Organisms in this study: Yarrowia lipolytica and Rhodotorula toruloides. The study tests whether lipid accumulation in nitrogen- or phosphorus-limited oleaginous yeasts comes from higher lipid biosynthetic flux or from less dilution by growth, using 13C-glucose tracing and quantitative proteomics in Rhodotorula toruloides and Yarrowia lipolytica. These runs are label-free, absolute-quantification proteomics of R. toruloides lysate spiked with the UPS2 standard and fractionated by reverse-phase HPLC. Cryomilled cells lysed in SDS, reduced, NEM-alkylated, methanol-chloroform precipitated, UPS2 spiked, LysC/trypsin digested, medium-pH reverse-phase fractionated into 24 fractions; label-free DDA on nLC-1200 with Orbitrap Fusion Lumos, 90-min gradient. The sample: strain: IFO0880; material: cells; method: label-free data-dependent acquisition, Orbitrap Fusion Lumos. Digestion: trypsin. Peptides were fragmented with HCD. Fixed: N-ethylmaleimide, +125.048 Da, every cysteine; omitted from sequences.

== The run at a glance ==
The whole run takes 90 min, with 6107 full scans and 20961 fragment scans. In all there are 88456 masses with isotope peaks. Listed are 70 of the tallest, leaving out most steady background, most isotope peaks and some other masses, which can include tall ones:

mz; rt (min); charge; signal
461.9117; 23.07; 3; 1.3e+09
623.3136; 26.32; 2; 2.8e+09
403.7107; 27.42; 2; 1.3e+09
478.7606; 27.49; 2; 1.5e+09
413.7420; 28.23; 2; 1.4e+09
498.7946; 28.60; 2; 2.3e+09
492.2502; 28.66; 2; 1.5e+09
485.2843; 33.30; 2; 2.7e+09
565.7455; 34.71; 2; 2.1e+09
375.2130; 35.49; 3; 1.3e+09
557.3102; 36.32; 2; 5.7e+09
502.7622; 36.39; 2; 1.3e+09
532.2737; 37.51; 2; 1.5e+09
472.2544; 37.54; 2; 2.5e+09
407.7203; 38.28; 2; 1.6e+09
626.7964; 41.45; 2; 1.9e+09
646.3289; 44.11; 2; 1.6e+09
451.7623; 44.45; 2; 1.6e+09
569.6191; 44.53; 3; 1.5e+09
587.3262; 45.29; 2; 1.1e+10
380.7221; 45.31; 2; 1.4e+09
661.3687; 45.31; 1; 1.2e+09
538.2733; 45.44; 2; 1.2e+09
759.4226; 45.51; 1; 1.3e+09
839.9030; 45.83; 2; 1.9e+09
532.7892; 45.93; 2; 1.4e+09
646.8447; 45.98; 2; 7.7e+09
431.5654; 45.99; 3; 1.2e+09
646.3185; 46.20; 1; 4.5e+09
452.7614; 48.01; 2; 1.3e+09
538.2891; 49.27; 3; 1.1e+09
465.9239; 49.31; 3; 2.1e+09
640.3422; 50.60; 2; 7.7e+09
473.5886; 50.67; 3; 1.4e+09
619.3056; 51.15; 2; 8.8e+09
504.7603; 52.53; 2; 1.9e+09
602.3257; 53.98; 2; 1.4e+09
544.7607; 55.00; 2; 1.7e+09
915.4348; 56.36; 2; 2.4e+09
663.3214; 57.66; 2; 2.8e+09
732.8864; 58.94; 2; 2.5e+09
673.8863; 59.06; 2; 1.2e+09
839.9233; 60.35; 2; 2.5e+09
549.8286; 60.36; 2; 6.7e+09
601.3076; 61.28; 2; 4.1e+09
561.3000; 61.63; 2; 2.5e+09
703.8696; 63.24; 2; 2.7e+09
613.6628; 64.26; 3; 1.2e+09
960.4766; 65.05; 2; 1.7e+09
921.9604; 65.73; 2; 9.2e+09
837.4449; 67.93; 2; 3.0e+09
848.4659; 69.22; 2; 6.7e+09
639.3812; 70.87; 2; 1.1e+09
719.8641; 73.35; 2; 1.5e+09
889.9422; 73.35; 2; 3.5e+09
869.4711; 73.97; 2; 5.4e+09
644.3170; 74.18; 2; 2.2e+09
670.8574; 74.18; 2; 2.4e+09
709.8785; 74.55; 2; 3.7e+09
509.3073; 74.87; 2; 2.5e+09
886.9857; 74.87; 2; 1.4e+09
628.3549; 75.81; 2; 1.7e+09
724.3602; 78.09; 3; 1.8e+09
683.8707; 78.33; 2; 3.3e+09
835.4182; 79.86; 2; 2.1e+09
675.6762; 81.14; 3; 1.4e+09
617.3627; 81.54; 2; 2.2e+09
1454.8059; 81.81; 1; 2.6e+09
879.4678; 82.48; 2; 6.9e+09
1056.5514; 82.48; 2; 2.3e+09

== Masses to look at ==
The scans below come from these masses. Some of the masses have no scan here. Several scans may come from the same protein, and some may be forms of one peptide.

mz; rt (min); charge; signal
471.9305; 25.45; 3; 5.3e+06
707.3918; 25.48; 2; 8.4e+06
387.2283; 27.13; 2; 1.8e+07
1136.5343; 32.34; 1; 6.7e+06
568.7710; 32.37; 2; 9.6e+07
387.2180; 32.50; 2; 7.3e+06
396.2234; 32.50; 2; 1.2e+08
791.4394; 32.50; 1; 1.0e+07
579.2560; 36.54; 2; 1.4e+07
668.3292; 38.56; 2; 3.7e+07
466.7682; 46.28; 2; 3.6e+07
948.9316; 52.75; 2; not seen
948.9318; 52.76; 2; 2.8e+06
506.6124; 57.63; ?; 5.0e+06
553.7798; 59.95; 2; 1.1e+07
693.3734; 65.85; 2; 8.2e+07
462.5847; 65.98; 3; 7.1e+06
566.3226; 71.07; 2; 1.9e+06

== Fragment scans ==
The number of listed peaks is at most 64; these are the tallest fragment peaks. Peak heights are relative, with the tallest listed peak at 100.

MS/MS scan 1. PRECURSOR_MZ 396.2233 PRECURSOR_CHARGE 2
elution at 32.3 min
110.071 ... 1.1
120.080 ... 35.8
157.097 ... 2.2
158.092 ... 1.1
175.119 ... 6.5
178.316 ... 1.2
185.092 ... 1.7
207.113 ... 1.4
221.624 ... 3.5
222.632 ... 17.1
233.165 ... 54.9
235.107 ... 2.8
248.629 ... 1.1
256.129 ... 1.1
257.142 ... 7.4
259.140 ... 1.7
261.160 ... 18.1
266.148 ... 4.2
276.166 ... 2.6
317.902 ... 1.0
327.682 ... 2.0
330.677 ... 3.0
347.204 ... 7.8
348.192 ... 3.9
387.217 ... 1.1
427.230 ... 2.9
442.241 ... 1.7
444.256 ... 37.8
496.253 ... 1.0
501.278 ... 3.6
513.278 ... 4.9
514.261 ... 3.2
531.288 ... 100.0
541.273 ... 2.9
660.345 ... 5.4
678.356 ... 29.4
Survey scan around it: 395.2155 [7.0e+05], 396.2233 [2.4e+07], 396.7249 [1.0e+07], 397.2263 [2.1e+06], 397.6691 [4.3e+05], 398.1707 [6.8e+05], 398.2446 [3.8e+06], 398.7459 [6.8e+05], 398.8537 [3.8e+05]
Peak annotations: 175.119 -> y1 +R, 276.166 -> y2 +T, 347.204 -> y3 +A, 444.256 -> y4 +P, 222.632 -> y4²⁺, 531.288 -> y5 +S, 266.148 -> y5²⁺, 678.356 -> y6 +F, 261.160 -> b2 +LF, 348.192 -> b3 +S, 158.092 -> y1-NH3, 259.140 -> y2-NH3, 513.278 -> y5-H2O, 514.261 -> y5-NH3, 257.142 -> y5-H2O²⁺, 660.345 -> y6-H2O, 330.677 -> y6-H2O²⁺, 427.230 -> b4-H2O, 233.165 -> a2, 387.217 -> p-H2O²⁺, 157.097 -> internal-SP-CO, 185.092 -> internal-SP, 207.113 -> internal-FS-CO, 235.107 -> internal-FS, 256.129 -> internal-SPA, 120.080 -> immonium F
Candidate peptides:
- LFSPATR: very strong, 99%
Source protein: Adenylosuccinate lyase (Rt10032_c02g0705, A0A511K8K4)

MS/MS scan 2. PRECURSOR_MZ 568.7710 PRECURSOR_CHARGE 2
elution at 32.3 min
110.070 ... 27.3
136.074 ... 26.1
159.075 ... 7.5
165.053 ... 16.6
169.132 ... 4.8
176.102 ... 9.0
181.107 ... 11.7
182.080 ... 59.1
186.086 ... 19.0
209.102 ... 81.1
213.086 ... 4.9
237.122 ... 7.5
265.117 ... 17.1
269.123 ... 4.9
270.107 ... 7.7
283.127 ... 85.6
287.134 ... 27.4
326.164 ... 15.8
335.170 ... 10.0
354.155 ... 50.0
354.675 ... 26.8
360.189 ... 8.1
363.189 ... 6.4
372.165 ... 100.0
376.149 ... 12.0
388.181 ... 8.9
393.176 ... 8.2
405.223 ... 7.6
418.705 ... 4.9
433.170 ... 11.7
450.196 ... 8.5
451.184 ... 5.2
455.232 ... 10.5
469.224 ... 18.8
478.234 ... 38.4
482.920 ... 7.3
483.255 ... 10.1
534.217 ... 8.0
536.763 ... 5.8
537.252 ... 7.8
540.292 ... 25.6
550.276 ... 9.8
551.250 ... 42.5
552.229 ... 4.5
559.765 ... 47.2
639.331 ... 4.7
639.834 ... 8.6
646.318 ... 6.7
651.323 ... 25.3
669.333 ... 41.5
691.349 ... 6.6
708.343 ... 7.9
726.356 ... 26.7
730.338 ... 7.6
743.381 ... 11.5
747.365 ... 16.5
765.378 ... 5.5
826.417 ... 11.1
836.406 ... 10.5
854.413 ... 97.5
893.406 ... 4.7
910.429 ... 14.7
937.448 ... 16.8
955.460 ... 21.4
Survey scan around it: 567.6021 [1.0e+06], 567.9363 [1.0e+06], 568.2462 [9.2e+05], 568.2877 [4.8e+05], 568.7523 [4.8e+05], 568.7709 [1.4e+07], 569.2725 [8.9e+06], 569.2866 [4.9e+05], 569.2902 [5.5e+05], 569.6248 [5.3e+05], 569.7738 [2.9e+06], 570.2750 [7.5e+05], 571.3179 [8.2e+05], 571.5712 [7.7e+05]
Peak annotations: 182.080 -> y1 +Y, 283.127 -> y2 +T, 765.378 -> y7, 209.102 -> b2 +HA, 372.165 -> b3 +Y, 669.333 -> b6 +PVT, 335.170 -> b6²⁺, 726.356 -> b7 +G, 854.413 -> b8 +Q, 955.460 -> b9 +T, 478.234 -> b9²⁺, 265.117 -> y2-H2O, 393.176 -> y3-H2O, 450.196 -> y4-H2O, 451.184 -> y4-NH3, 552.229 -> y5-NH3, 747.365 -> y7-H2O, 910.429 -> y8-H2O, 354.155 -> b3-H2O, 550.276 -> b5-H2O, 651.323 -> b6-H2O, 326.164 -> b6-H2O²⁺, 708.343 -> b7-H2O, 354.675 -> b7-H2O²⁺, 836.406 -> b8-H2O, 418.705 -> b8-H2O²⁺, 937.448 -> b9-H2O, 181.107 -> a2, 826.417 -> a8, 559.765 -> p-H2O²⁺, 159.075 -> internal-TG, 186.086 -> internal-GQ, 269.123 -> internal-TGQ-H2O, 287.134 -> internal-TGQ, 360.189 -> internal-YPV, 388.181 -> internal-TGQT, 483.255 -> internal-PVTGQ, 110.070 -> immonium H, 136.074 -> immonium Y
Candidate peptides:
- HAYPVTGQTY: very strong, 99%
Source protein: Adenylosuccinate lyase (Rt10032_c02g0705, A0A511K8K4)

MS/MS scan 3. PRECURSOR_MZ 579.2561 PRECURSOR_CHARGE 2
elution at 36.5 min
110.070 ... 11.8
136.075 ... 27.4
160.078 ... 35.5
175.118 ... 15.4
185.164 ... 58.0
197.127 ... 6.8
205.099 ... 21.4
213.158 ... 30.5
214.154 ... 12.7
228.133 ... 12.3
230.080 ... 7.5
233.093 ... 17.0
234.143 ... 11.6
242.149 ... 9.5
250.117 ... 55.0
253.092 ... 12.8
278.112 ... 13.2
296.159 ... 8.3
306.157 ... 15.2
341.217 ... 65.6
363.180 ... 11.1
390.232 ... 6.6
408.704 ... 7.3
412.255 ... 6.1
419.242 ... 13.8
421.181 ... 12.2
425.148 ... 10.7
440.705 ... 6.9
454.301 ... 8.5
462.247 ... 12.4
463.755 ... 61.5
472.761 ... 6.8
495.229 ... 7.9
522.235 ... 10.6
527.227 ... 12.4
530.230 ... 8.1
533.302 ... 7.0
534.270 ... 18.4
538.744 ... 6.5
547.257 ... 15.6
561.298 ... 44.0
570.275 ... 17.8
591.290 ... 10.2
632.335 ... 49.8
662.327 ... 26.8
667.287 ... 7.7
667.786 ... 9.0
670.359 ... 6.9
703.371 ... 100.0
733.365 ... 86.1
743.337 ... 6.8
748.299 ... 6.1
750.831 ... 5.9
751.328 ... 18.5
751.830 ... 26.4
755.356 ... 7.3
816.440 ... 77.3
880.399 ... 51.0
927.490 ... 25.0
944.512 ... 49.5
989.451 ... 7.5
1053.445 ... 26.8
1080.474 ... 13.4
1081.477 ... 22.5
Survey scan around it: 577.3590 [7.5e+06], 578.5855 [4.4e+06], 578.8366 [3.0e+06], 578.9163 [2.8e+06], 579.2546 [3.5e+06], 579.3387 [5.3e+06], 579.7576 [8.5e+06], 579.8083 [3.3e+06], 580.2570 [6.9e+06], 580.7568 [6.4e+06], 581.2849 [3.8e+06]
Peak annotations: 175.118 -> y1 +R, 306.157 -> y2 +M, 419.242 -> y3 +I, 534.270 -> y4 +D, 662.327 -> y5 +Q, 733.365 -> y6 +A, 880.399 -> y7 +M[Oxidation], 440.705 -> y7²⁺, 522.235 -> y8²⁺ +Y, 278.112 -> b2 +NY, 425.148 -> b3 +M[Oxidation], 408.704 -> y7-CH4SO²⁺, 250.117 -> a2, 547.257 -> p-CH4SO²⁺, 136.075 -> immonium Y
Candidate peptides:
- NYM[Oxidation]AQDIMR: very strong, 99%
Source protein: cysteine--tRNA ligase (RHTO0S_09e04852g, A0A061B3H2)
Apparently also in the isolation window: IVQIAAGNGVSK, 2+, precursor 578.84. Ions: 213.158 -> b2, 234.143 -> y2, 341.217 -> b3, 390.232 -> y4, 454.301 -> b4, 561.298 -> y6, 632.335 -> y7, 703.371 -> y8, 944.512 -> y10

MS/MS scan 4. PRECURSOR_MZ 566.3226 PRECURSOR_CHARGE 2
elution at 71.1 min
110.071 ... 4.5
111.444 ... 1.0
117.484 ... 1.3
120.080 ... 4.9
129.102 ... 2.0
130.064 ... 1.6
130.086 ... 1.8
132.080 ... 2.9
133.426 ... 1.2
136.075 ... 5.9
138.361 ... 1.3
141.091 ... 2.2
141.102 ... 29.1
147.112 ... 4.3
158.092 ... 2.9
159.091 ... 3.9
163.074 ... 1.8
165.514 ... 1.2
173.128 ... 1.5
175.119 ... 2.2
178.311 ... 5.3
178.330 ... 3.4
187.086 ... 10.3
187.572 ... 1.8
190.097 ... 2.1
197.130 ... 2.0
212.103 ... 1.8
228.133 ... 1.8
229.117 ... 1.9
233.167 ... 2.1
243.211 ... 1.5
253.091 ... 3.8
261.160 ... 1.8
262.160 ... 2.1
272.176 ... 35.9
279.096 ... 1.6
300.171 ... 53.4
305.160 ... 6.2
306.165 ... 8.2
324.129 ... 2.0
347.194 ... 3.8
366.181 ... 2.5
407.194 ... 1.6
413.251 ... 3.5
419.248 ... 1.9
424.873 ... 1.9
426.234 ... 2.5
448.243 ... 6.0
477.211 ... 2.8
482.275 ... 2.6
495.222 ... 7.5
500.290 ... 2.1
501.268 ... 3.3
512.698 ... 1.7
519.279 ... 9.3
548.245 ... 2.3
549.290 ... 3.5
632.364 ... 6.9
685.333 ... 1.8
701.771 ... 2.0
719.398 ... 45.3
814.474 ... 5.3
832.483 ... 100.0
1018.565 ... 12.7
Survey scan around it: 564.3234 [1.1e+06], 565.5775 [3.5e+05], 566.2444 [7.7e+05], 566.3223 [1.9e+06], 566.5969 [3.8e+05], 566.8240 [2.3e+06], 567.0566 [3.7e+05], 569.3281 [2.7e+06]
Peak annotations: 147.112 -> y1 +K, 347.194 -> y3 +AE, 448.243 -> y4 +T, 519.279 -> y5 +A, 632.364 -> y6 +L, 719.398 -> y7 +S, 832.483 -> y8 +L, 1018.565 -> y9 +W, 300.171 -> b2 +LW, 413.251 -> b3 +L, 500.290 -> b4 +S, 129.102 -> y1-H2O, 130.086 -> y1-NH3, 501.268 -> y5-H2O, 814.474 -> y8-H2O, 482.275 -> b4-H2O, 272.176 -> a2, 159.091 -> immonium W
Candidate peptides:
- LWLSLATAEK: very strong, 99%
Source protein: Adenylosuccinate lyase (Rt10032_c02g0705, A0A511K8K4)

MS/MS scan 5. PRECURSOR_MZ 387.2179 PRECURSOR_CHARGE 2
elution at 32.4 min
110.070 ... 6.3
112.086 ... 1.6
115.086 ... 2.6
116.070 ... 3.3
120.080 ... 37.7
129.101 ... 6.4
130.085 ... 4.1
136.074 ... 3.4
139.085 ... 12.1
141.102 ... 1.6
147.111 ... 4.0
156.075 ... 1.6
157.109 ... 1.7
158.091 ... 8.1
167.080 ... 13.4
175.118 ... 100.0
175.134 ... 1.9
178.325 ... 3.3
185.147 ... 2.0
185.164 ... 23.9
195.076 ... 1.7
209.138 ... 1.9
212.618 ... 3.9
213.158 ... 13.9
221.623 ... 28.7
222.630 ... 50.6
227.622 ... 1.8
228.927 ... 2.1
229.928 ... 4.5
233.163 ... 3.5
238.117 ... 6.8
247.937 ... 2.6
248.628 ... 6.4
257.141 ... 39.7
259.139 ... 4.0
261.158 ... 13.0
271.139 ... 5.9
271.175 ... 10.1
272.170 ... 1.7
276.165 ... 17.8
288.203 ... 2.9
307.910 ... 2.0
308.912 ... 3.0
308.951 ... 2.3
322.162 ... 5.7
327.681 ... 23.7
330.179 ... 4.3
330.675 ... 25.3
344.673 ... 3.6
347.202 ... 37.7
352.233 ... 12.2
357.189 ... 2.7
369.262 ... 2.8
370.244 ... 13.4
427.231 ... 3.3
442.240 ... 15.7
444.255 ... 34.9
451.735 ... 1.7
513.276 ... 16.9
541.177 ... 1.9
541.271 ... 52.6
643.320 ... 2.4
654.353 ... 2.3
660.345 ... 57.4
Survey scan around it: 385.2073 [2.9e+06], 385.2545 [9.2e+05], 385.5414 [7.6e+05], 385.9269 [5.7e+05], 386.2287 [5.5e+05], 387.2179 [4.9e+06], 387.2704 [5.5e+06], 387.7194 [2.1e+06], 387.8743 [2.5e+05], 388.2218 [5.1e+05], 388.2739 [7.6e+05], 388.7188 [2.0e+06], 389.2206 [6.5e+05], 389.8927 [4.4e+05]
Relative to scan 1, this peptide measures about 18.01 Da lighter. Recurring here: that scan's b2, y1, y2, y3, y4 and y4²⁺. Shifted by that mass, divided by the ion's charge: that scan's b3 to 330.179, y5 to 513.276, y5²⁺ to 257.141, y6 to 660.345.
Peak annotations: 175.118 -> y1 +R, 276.165 -> y2 +T, 347.202 -> y3 +A, 444.255 -> y4 +P, 222.630 -> y4²⁺, 513.276 -> y5 +S[Dehydrated], 257.141 -> y5²⁺, 660.345 -> y6 +F, 330.675 -> y6²⁺, 261.158 -> b2 +LF, 330.179 -> b3 +S[Dehydrated], 427.231 -> b4 +P, 157.109 -> y1-H2O, 158.091 -> y1-NH3, 259.139 -> y2-NH3, 248.628 -> y5-NH3²⁺, 643.320 -> y6-NH3, 322.162 -> y6-NH3²⁺, 233.163 -> a2, 139.085 -> internal-S[Dehydrated]P-CO, 167.080 -> internal-S[Dehydrated]P, 238.117 -> internal-S[Dehydrated]PA, 112.086 -> immonium R-NH3, 120.080 -> immonium F
Candidate peptides:
- LFS[Dehydrated]PATR: strong, 90%
Source protein: Adenylosuccinate lyase (Rt10032_c02g0705, A0A511K8K4)

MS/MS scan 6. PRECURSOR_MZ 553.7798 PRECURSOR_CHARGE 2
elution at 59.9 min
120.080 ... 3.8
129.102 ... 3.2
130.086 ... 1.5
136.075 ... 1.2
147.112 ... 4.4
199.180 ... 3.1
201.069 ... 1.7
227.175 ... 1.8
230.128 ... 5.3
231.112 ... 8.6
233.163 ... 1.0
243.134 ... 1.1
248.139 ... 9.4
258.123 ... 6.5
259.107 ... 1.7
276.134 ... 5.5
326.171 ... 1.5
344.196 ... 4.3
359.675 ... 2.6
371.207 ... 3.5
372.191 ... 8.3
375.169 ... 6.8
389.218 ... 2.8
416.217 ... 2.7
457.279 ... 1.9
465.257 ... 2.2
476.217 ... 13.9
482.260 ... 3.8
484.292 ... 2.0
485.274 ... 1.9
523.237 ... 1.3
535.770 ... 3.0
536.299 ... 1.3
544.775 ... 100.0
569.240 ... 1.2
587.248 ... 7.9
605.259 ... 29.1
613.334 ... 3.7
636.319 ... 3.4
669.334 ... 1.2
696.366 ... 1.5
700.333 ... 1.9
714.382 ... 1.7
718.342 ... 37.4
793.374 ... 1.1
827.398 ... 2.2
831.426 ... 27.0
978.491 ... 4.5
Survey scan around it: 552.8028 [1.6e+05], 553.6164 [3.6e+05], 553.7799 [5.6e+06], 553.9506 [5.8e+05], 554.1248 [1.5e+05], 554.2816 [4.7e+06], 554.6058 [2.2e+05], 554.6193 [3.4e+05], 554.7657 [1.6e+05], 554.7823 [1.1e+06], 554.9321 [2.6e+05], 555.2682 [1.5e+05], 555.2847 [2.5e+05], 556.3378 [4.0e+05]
Peak annotations: 147.112 -> y1 +K, 375.169 -> y2 +C, 476.217 -> y3 +T, 605.259 -> y4 +E, 718.342 -> y5 +I, 359.675 -> y5²⁺, 831.426 -> y6 +I, 416.217 -> y6²⁺, 978.491 -> y7 +F, 276.134 -> b2 +QF, 389.218 -> b3 +I, 129.102 -> y1-H2O, 130.086 -> y1-NH3, 587.248 -> y4-H2O, 700.333 -> y5-H2O, 258.123 -> b2-H2O, 259.107 -> b2-NH3, 371.207 -> b3-H2O, 372.191 -> b3-NH3, 484.292 -> b4-H2O, 485.274 -> b4-NH3, 613.334 -> b5-H2O, 714.382 -> b6-H2O, 248.139 -> a2, 544.775 -> p-H2O²⁺, 199.180 -> internal-II-CO, 227.175 -> internal-II, 243.134 -> internal-IE, 120.080 -> immonium F
Candidate peptides:
- QFIIETCK: very strong, 99%
Source protein: Glycerol-3-phosphate dehydrogenase [NAD(+)] (RHTO0S_16e02674g, A0A061BDZ7)

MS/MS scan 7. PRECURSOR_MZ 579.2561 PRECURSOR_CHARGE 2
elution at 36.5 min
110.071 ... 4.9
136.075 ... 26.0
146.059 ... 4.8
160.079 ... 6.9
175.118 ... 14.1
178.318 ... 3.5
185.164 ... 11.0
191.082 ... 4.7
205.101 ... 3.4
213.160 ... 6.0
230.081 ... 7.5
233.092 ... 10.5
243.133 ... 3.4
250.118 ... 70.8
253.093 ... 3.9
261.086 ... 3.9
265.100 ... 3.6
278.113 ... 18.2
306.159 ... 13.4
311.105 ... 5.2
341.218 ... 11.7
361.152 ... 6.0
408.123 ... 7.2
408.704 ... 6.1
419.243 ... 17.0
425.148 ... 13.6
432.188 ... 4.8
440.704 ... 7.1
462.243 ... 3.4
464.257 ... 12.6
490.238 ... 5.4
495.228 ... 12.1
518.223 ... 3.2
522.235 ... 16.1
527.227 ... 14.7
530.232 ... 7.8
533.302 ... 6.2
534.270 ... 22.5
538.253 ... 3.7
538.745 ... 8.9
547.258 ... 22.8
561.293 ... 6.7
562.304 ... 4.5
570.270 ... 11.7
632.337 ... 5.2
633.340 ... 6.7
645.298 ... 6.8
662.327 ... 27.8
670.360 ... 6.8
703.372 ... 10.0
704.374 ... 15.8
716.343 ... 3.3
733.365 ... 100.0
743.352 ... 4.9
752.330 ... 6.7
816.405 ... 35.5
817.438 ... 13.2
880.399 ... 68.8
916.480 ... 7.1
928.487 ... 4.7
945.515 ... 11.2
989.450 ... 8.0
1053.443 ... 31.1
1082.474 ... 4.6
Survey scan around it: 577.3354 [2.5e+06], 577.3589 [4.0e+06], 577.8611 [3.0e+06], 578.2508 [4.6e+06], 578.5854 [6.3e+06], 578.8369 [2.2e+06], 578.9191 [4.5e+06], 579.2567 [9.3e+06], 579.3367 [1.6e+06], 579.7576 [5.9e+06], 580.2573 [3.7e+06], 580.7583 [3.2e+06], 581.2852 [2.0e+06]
Same precursor as scan 3 and at about the same time. Recurring here: that scan's y2, y3, y4, y5, y6, y7, y7²⁺ and y8²⁺.
Peak annotations: 175.118 -> y1 +R, 306.159 -> y2 +M, 419.243 -> y3 +I, 534.270 -> y4 +D, 662.327 -> y5 +Q, 733.365 -> y6 +A, 880.399 -> y7 +M[Oxidation], 440.704 -> y7²⁺, 522.235 -> y8²⁺ +Y, 278.113 -> b2 +NY, 425.148 -> b3 +M[Oxidation], 645.298 -> y5-NH3, 716.343 -> y6-NH3, 816.405 -> y7-CH4SO, 408.704 -> y7-CH4SO²⁺, 432.188 -> y7-NH3²⁺, 490.238 -> y8-CH4SO²⁺, 261.086 -> b2-NH3, 361.152 -> b3-CH4SO, 408.123 -> b3-NH3, 250.118 -> a2, 547.258 -> p-CH4SO²⁺, 311.105 -> internal-YM[Oxidation], 136.075 -> immonium Y
Candidate peptides:
- NYM[Oxidation]AQDIMR: very strong, 99%
Source protein: cysteine--tRNA ligase (RHTO0S_09e04852g, A0A061B3H2)

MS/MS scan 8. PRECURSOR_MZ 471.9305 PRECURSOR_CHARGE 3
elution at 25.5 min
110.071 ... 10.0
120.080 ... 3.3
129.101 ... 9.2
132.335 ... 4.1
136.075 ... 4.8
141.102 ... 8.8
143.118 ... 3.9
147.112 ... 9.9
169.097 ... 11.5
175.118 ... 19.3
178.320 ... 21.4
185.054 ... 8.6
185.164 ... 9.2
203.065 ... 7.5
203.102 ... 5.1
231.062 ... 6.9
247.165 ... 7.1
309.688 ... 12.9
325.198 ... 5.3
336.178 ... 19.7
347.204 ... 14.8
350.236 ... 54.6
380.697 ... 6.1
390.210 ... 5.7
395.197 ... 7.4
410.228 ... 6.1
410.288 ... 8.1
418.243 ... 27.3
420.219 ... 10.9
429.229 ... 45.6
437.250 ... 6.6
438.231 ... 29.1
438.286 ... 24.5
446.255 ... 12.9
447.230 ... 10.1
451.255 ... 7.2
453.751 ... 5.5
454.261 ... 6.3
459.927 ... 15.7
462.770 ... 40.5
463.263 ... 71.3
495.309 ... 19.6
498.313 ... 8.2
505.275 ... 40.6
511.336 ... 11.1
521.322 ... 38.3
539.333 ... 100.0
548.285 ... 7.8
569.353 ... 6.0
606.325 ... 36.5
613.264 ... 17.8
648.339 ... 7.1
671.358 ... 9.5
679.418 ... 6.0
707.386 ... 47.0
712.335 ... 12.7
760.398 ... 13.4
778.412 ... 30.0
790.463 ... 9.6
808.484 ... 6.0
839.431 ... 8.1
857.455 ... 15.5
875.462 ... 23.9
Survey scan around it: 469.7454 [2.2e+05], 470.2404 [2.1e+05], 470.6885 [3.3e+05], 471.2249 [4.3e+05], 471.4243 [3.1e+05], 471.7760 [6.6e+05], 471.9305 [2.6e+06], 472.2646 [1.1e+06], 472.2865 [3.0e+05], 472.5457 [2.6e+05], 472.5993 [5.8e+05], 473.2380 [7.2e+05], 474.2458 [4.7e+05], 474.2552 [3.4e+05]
Peak annotations: 175.118 -> y1 +R, 347.204 -> y3 +AT, 418.243 -> y4 +A, 505.275 -> y5 +S, 606.325 -> y6 +T, 778.412 -> y8 +AT, 875.462 -> y9 +P, 438.231 -> y9²⁺, 325.198 -> b3 +RAP, 438.286 -> b4 +L, 539.333 -> b5 +T, 760.398 -> y8-H2O, 380.697 -> y8-H2O²⁺, 857.455 -> y9-H2O, 429.229 -> y9-H2O²⁺, 521.322 -> b5-H2O, 309.688 -> b6-H2O²⁺, 790.463 -> b8-H2O, 446.255 -> b9-H2O²⁺, 410.288 -> a4, 511.336 -> a5, 141.102 -> internal-AP-CO, 169.097 -> internal-AP, 203.102 -> internal-TT
Candidate peptides:
- RAPLTPATTSAATR: very strong, 99%
Source protein: Proteophosphoglycan ppg4 (FGENESH: predicted gene_13.142, A0A0K3CT94)

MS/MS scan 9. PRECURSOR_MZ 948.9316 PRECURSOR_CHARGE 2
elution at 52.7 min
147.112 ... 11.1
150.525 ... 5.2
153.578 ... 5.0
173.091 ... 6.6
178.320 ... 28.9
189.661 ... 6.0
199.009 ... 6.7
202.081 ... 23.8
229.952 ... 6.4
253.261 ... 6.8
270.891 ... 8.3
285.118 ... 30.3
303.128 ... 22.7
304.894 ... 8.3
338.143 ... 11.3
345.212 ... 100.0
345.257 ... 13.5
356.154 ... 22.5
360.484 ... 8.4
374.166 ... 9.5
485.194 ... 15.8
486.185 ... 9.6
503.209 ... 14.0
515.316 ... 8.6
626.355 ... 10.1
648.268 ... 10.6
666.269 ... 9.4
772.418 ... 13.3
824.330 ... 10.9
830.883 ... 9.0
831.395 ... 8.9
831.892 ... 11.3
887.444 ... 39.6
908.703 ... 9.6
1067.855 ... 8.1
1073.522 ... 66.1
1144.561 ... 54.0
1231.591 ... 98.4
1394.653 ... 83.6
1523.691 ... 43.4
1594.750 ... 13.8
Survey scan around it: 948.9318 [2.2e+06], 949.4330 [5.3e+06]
Peak annotations: 147.112 -> y1 +K, 345.212 -> y3 +PT, 515.316 -> y5 +GL, 772.418 -> y7 +EQ, 887.444 -> y8 +D, 1073.522 -> y9 +W, 1144.561 -> y10 +A, 1231.591 -> y11 +S, 1394.653 -> y12 +Y, 1523.691 -> y13 +E, 1594.750 -> y14 +A, 202.081 -> b2 +SN, 303.128 -> b3 +T, 374.166 -> b4 +A, 503.209 -> b5 +E, 666.269 -> b6 +Y, 824.330 -> b8 +SA, 626.355 -> y6-NH3, 285.118 -> b3-H2O, 356.154 -> b4-H2O, 485.194 -> b5-H2O, 486.185 -> b5-NH3, 648.268 -> b6-H2O, 173.091 -> internal-TA
Candidate peptides:
- SNTAEYSAWDEQGLPTK: very strong, 99%
Source protein: cysteine--tRNA ligase (RHTO0S_09e04852g, A0A061B3H2)

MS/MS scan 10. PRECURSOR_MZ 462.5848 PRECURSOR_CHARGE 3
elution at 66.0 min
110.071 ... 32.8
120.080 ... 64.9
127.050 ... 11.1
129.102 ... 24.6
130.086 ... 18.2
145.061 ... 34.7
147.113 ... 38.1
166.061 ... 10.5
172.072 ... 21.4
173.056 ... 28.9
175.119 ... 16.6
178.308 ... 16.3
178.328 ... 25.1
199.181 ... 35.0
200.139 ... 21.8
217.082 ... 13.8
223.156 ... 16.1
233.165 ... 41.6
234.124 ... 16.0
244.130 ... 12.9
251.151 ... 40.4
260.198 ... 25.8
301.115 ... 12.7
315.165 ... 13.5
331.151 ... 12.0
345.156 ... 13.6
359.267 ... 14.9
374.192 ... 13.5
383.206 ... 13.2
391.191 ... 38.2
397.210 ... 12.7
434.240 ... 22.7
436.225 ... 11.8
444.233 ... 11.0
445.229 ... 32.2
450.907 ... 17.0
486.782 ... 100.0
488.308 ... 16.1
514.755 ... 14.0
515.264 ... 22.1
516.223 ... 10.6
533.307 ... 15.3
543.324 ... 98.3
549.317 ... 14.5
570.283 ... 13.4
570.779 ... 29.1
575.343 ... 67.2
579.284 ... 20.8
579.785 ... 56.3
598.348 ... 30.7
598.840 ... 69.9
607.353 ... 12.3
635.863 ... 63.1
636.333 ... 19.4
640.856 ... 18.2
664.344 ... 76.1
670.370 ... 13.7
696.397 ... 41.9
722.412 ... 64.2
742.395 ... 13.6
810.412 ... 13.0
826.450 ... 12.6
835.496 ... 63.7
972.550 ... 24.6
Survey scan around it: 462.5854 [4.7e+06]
Peak annotations: 147.113 -> y1 +K, 260.198 -> y2 +I, 359.267 -> y3 +V, 488.308 -> y4 +E, 575.343 -> y5 +S, 722.412 -> y6 +F, 835.496 -> y7 +I, 972.550 -> y8 +H, 486.782 -> y8²⁺, 543.324 -> y9²⁺ +I, 607.353 -> y10²⁺ +Q, 635.863 -> y11²⁺ +G, 173.056 -> b2 +DG, 301.115 -> b3 +Q, 664.344 -> b6 +IHI, 129.102 -> y1-H2O, 130.086 -> y1-NH3, 598.348 -> y10-H2O²⁺, 598.840 -> y10-NH3²⁺, 145.061 -> a2, 217.082 -> internal-SE, 223.156 -> internal-IH-CO, 251.151 -> internal-IH, 110.071 -> immonium H, 120.080 -> immonium F
Candidate peptides:
- DGQIHIFSEVIK: very strong, 99%
Source protein: Glycerol-3-phosphate dehydrogenase [NAD(+)] (RHTO0S_16e02674g, A0A061BDZ7)

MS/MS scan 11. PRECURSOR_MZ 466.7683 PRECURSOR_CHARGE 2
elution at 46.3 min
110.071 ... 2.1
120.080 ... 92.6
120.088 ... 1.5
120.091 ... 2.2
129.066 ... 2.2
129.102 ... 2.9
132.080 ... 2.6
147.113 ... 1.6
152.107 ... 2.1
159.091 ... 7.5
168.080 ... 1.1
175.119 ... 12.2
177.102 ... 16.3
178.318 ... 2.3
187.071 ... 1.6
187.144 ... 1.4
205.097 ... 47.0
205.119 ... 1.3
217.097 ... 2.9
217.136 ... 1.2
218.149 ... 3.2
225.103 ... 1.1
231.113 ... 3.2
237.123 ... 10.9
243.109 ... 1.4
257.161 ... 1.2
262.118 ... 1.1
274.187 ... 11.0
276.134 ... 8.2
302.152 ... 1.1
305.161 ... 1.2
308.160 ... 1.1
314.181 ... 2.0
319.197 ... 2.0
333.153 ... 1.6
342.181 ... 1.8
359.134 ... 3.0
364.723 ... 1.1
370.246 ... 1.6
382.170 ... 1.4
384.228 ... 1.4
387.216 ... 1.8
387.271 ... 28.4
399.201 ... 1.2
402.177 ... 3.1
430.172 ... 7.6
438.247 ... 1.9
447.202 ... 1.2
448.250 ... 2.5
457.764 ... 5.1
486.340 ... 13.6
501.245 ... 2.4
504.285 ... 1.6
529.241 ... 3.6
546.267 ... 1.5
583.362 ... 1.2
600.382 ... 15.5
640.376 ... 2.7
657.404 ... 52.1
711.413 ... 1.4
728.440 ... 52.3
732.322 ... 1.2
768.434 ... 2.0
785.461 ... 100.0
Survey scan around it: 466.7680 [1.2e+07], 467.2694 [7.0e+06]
Peak annotations: 175.119 -> y1 +R, 274.187 -> y2 +V, 387.271 -> y3 +L, 486.340 -> y4 +V, 600.382 -> y5 +N, 657.404 -> y6 +G, 728.440 -> y7 +A, 364.723 -> y7²⁺, 785.461 -> y8 +G, 205.097 -> b2 +FG, 276.134 -> b3 +A, 333.153 -> b4 +G, 447.202 -> b5 +N, 546.267 -> b6 +V, 257.161 -> y2-NH3, 370.246 -> y3-NH3, 640.376 -> y6-NH3, 711.413 -> y7-NH3, 768.434 -> y8-NH3, 430.172 -> b5-NH3, 529.241 -> b6-NH3, 177.102 -> a2, 305.161 -> a4, 457.764 -> p-H2O²⁺, 129.066 -> internal-GA, 243.109 -> internal-AGN, 120.080 -> immonium F
Candidate peptides:
- FGAGNVLVR: very strong, 99%
Source protein: Proteophosphoglycan ppg4 (FGENESH: predicted gene_13.142, A0A0K3CT94)

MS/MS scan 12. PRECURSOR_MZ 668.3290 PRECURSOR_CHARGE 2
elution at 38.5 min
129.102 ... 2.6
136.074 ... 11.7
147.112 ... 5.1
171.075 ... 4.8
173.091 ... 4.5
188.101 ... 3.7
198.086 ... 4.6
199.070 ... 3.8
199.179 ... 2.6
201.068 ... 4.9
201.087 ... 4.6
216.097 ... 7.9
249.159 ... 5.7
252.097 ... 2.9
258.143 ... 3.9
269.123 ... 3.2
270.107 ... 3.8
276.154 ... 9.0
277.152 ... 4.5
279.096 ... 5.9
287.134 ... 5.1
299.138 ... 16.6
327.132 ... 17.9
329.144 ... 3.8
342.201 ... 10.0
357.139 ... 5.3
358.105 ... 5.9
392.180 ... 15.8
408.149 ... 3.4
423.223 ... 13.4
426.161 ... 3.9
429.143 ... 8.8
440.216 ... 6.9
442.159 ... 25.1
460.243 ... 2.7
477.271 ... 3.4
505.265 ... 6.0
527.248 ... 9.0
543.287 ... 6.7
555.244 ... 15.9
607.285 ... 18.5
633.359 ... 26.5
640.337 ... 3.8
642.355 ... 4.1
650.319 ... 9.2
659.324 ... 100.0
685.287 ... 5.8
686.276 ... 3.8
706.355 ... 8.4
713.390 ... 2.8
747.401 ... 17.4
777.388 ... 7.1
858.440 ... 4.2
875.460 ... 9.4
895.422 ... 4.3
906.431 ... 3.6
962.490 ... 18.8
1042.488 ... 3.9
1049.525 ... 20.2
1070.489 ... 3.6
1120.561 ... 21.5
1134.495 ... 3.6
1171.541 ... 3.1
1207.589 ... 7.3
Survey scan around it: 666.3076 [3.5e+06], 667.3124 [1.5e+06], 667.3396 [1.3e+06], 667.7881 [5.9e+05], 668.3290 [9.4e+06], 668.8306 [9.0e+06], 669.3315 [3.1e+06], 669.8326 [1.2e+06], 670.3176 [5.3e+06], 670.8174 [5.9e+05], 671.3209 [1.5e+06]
Peak annotations: 147.112 -> y1 +K, 276.154 -> y2 +E, 423.223 -> y3 +F, 633.359 -> y5 +PL, 747.401 -> y6 +N, 875.460 -> y7 +Q, 962.490 -> y8 +S, 1049.525 -> y9 +S, 1120.561 -> y10 +A, 1207.589 -> y11 +S, 216.097 -> b2 +QS, 287.134 -> b3 +A, 129.102 -> y1-H2O, 258.143 -> y2-H2O, 858.440 -> y7-NH3, 198.086 -> b2-H2O, 199.070 -> b2-NH3, 269.123 -> b3-H2O, 270.107 -> b3-NH3, 357.139 -> b4-NH3, 685.287 -> b7-H2O, 686.276 -> b7-NH3, 895.422 -> b9-H2O, 1042.488 -> b10-H2O, 1171.541 -> b11-H2O, 188.101 -> a2, 659.324 -> p-H2O²⁺
Candidate peptides:
- QSASSQNPLFEK: very strong, 99%
Source protein: Putative ATP-dependent Clp-type protease (FGENESH: predicted gene_11.104, A0A0K3CM21)

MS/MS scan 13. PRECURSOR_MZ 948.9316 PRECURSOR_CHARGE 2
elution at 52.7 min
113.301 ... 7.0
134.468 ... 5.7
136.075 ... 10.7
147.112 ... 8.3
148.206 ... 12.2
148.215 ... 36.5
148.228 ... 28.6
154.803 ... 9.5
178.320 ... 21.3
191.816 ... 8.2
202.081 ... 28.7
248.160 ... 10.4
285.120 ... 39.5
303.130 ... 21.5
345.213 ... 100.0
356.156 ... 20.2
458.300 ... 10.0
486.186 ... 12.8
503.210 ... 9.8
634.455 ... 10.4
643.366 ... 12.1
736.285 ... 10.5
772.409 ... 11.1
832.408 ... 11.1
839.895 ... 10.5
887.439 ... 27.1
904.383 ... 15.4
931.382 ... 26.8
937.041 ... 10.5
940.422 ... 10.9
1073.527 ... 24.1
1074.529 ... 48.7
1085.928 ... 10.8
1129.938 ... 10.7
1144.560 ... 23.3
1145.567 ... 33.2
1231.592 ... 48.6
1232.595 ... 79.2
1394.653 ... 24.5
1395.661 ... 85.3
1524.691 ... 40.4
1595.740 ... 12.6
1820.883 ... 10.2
Same precursor as scan 9 and at about the same time. The peaks in common include that scan's y1, y3, y7, y8, y9, y10, y11 and y12.
Peak annotations: 147.112 -> y1 +K, 248.160 -> y2 +T, 345.213 -> y3 +P, 458.300 -> y4 +L, 643.366 -> y6 +QG, 772.409 -> y7 +E, 887.439 -> y8 +D, 1073.527 -> y9 +W, 1144.560 -> y10 +A, 1231.592 -> y11 +S, 1394.653 -> y12 +Y, 202.081 -> b2 +SN, 303.130 -> b3 +T, 503.210 -> b5 +AE, 839.895 -> y15-NH3²⁺, 285.120 -> b3-H2O, 356.156 -> b4-H2O, 486.186 -> b5-NH3, 736.285 -> b7-NH3, 940.422 -> p-NH3²⁺, 136.075 -> immonium Y
Candidate peptides:
- SNTAEYSAWDEQGLPTK: very strong, 99%
Source protein: cysteine--tRNA ligase (RHTO0S_09e04852g, A0A061B3H2)

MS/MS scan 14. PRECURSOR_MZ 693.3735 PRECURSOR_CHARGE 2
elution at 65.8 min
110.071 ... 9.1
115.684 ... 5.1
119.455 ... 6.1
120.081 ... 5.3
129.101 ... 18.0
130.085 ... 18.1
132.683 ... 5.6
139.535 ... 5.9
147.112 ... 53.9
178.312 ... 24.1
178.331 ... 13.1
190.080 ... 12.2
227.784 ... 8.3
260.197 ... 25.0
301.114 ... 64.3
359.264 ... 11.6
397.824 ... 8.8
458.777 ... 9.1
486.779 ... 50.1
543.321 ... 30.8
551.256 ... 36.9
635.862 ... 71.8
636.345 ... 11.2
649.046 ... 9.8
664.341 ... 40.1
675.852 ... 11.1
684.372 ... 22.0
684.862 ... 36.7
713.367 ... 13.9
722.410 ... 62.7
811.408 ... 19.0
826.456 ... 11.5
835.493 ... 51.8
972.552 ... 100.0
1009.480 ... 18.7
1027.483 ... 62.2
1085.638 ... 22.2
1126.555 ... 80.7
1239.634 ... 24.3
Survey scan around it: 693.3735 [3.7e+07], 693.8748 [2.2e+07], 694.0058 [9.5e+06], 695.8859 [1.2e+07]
Same neutral mass as scan 10, in a different charge state and at about the same time. The peaks in common include that scan's y2, y3, y6, y7, y8, y8²⁺, y9²⁺ and y11²⁺.
Peak annotations: 147.112 -> y1 +K, 260.197 -> y2 +I, 359.264 -> y3 +V, 722.410 -> y6 +FSE, 835.493 -> y7 +I, 972.552 -> y8 +H, 486.779 -> y8²⁺, 1085.638 -> y9 +I, 543.321 -> y9²⁺, 635.862 -> y11²⁺ +GQ, 301.114 -> b3 +DGQ, 551.256 -> b5 +IH, 664.341 -> b6 +I, 811.408 -> b7 +F, 1027.483 -> b9 +SE, 1126.555 -> b10 +V, 1239.634 -> b11 +I, 129.101 -> y1-H2O, 130.085 -> y1-NH3, 1009.480 -> b9-H2O, 636.345 -> a6, 684.372 -> p-H2O²⁺, 684.862 -> p-NH3²⁺, 110.071 -> immonium H, 120.081 -> immonium F
Candidate peptides:
- DGQIHIFSEVIK: very strong, 99%
Source protein: Glycerol-3-phosphate dehydrogenase [NAD(+)] (RHTO0S_16e02674g, A0A061BDZ7)

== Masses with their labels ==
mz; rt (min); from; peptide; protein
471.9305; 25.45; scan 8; RAPLTPATTSAATR; Proteophosphoglycan ppg4 (A0A0K3CT94)
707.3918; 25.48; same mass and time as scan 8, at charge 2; RAPLTPATTSAATR; Proteophosphoglycan ppg4 (A0A0K3CT94)
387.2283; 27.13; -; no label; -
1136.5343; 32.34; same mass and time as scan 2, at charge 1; HAYPVTGQTY; Adenylosuccinate lyase (A0A511K8K4)
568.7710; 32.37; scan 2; HAYPVTGQTY; Adenylosuccinate lyase (A0A511K8K4)
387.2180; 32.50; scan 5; LFS[Dehydrated]PATR; Adenylosuccinate lyase (A0A511K8K4)
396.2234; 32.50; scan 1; LFSPATR; Adenylosuccinate lyase (A0A511K8K4)
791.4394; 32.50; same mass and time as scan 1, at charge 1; LFSPATR; Adenylosuccinate lyase (A0A511K8K4)
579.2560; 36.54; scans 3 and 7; NYM[Oxidation]AQDIMR; cysteine--tRNA ligase (A0A061B3H2)
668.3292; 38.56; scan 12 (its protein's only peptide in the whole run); QSASSQNPLFEK; Putative ATP-dependent Clp-type protease (A0A0K3CM21) (rests on one peptide)
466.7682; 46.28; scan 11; FGAGNVLVR; Proteophosphoglycan ppg4 (A0A0K3CT94)
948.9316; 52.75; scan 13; SNTAEYSAWDEQGLPTK; cysteine--tRNA ligase (A0A061B3H2)
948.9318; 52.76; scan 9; SNTAEYSAWDEQGLPTK; cysteine--tRNA ligase (A0A061B3H2)
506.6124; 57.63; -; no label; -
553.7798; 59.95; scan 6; QFIIETCK; Glycerol-3-phosphate dehydrogenase [NAD(+)] (A0A061BDZ7)
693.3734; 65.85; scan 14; DGQIHIFSEVIK; Glycerol-3-phosphate dehydrogenase [NAD(+)] (A0A061BDZ7)
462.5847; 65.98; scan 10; DGQIHIFSEVIK; Glycerol-3-phosphate dehydrogenase [NAD(+)] (A0A061BDZ7)
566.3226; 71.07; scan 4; LWLSLATAEK; Adenylosuccinate lyase (A0A511K8K4)

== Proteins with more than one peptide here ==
- Scans 1, 2, 4 and 5: 3 peptides of Adenylosuccinate lyase (Rt10032_c02g0705, A0A511K8K4). These scans cover residues 421-427, 434-443 and 628-637 of its 880 residues.
- Scans 3, 7, 9 and 13: 2 peptides of cysteine--tRNA ligase (RHTO0S_09e04852g, A0A061B3H2). These scans cover residues 122-130 and 798-814 of its 852 residues.
- Scans 6, 10 and 14: 2 peptides of Glycerol-3-phosphate dehydrogenase [NAD(+)] (RHTO0S_16e02674g, A0A061BDZ7). These scans cover residues 105-112 and 135-146 of its 351 residues.
- Scans 8 and 11: 2 peptides of Proteophosphoglycan ppg4 (FGENESH: predicted gene_13.142, A0A0K3CT94). These scans cover residues 86-99 and 667-675 of its 1083 residues.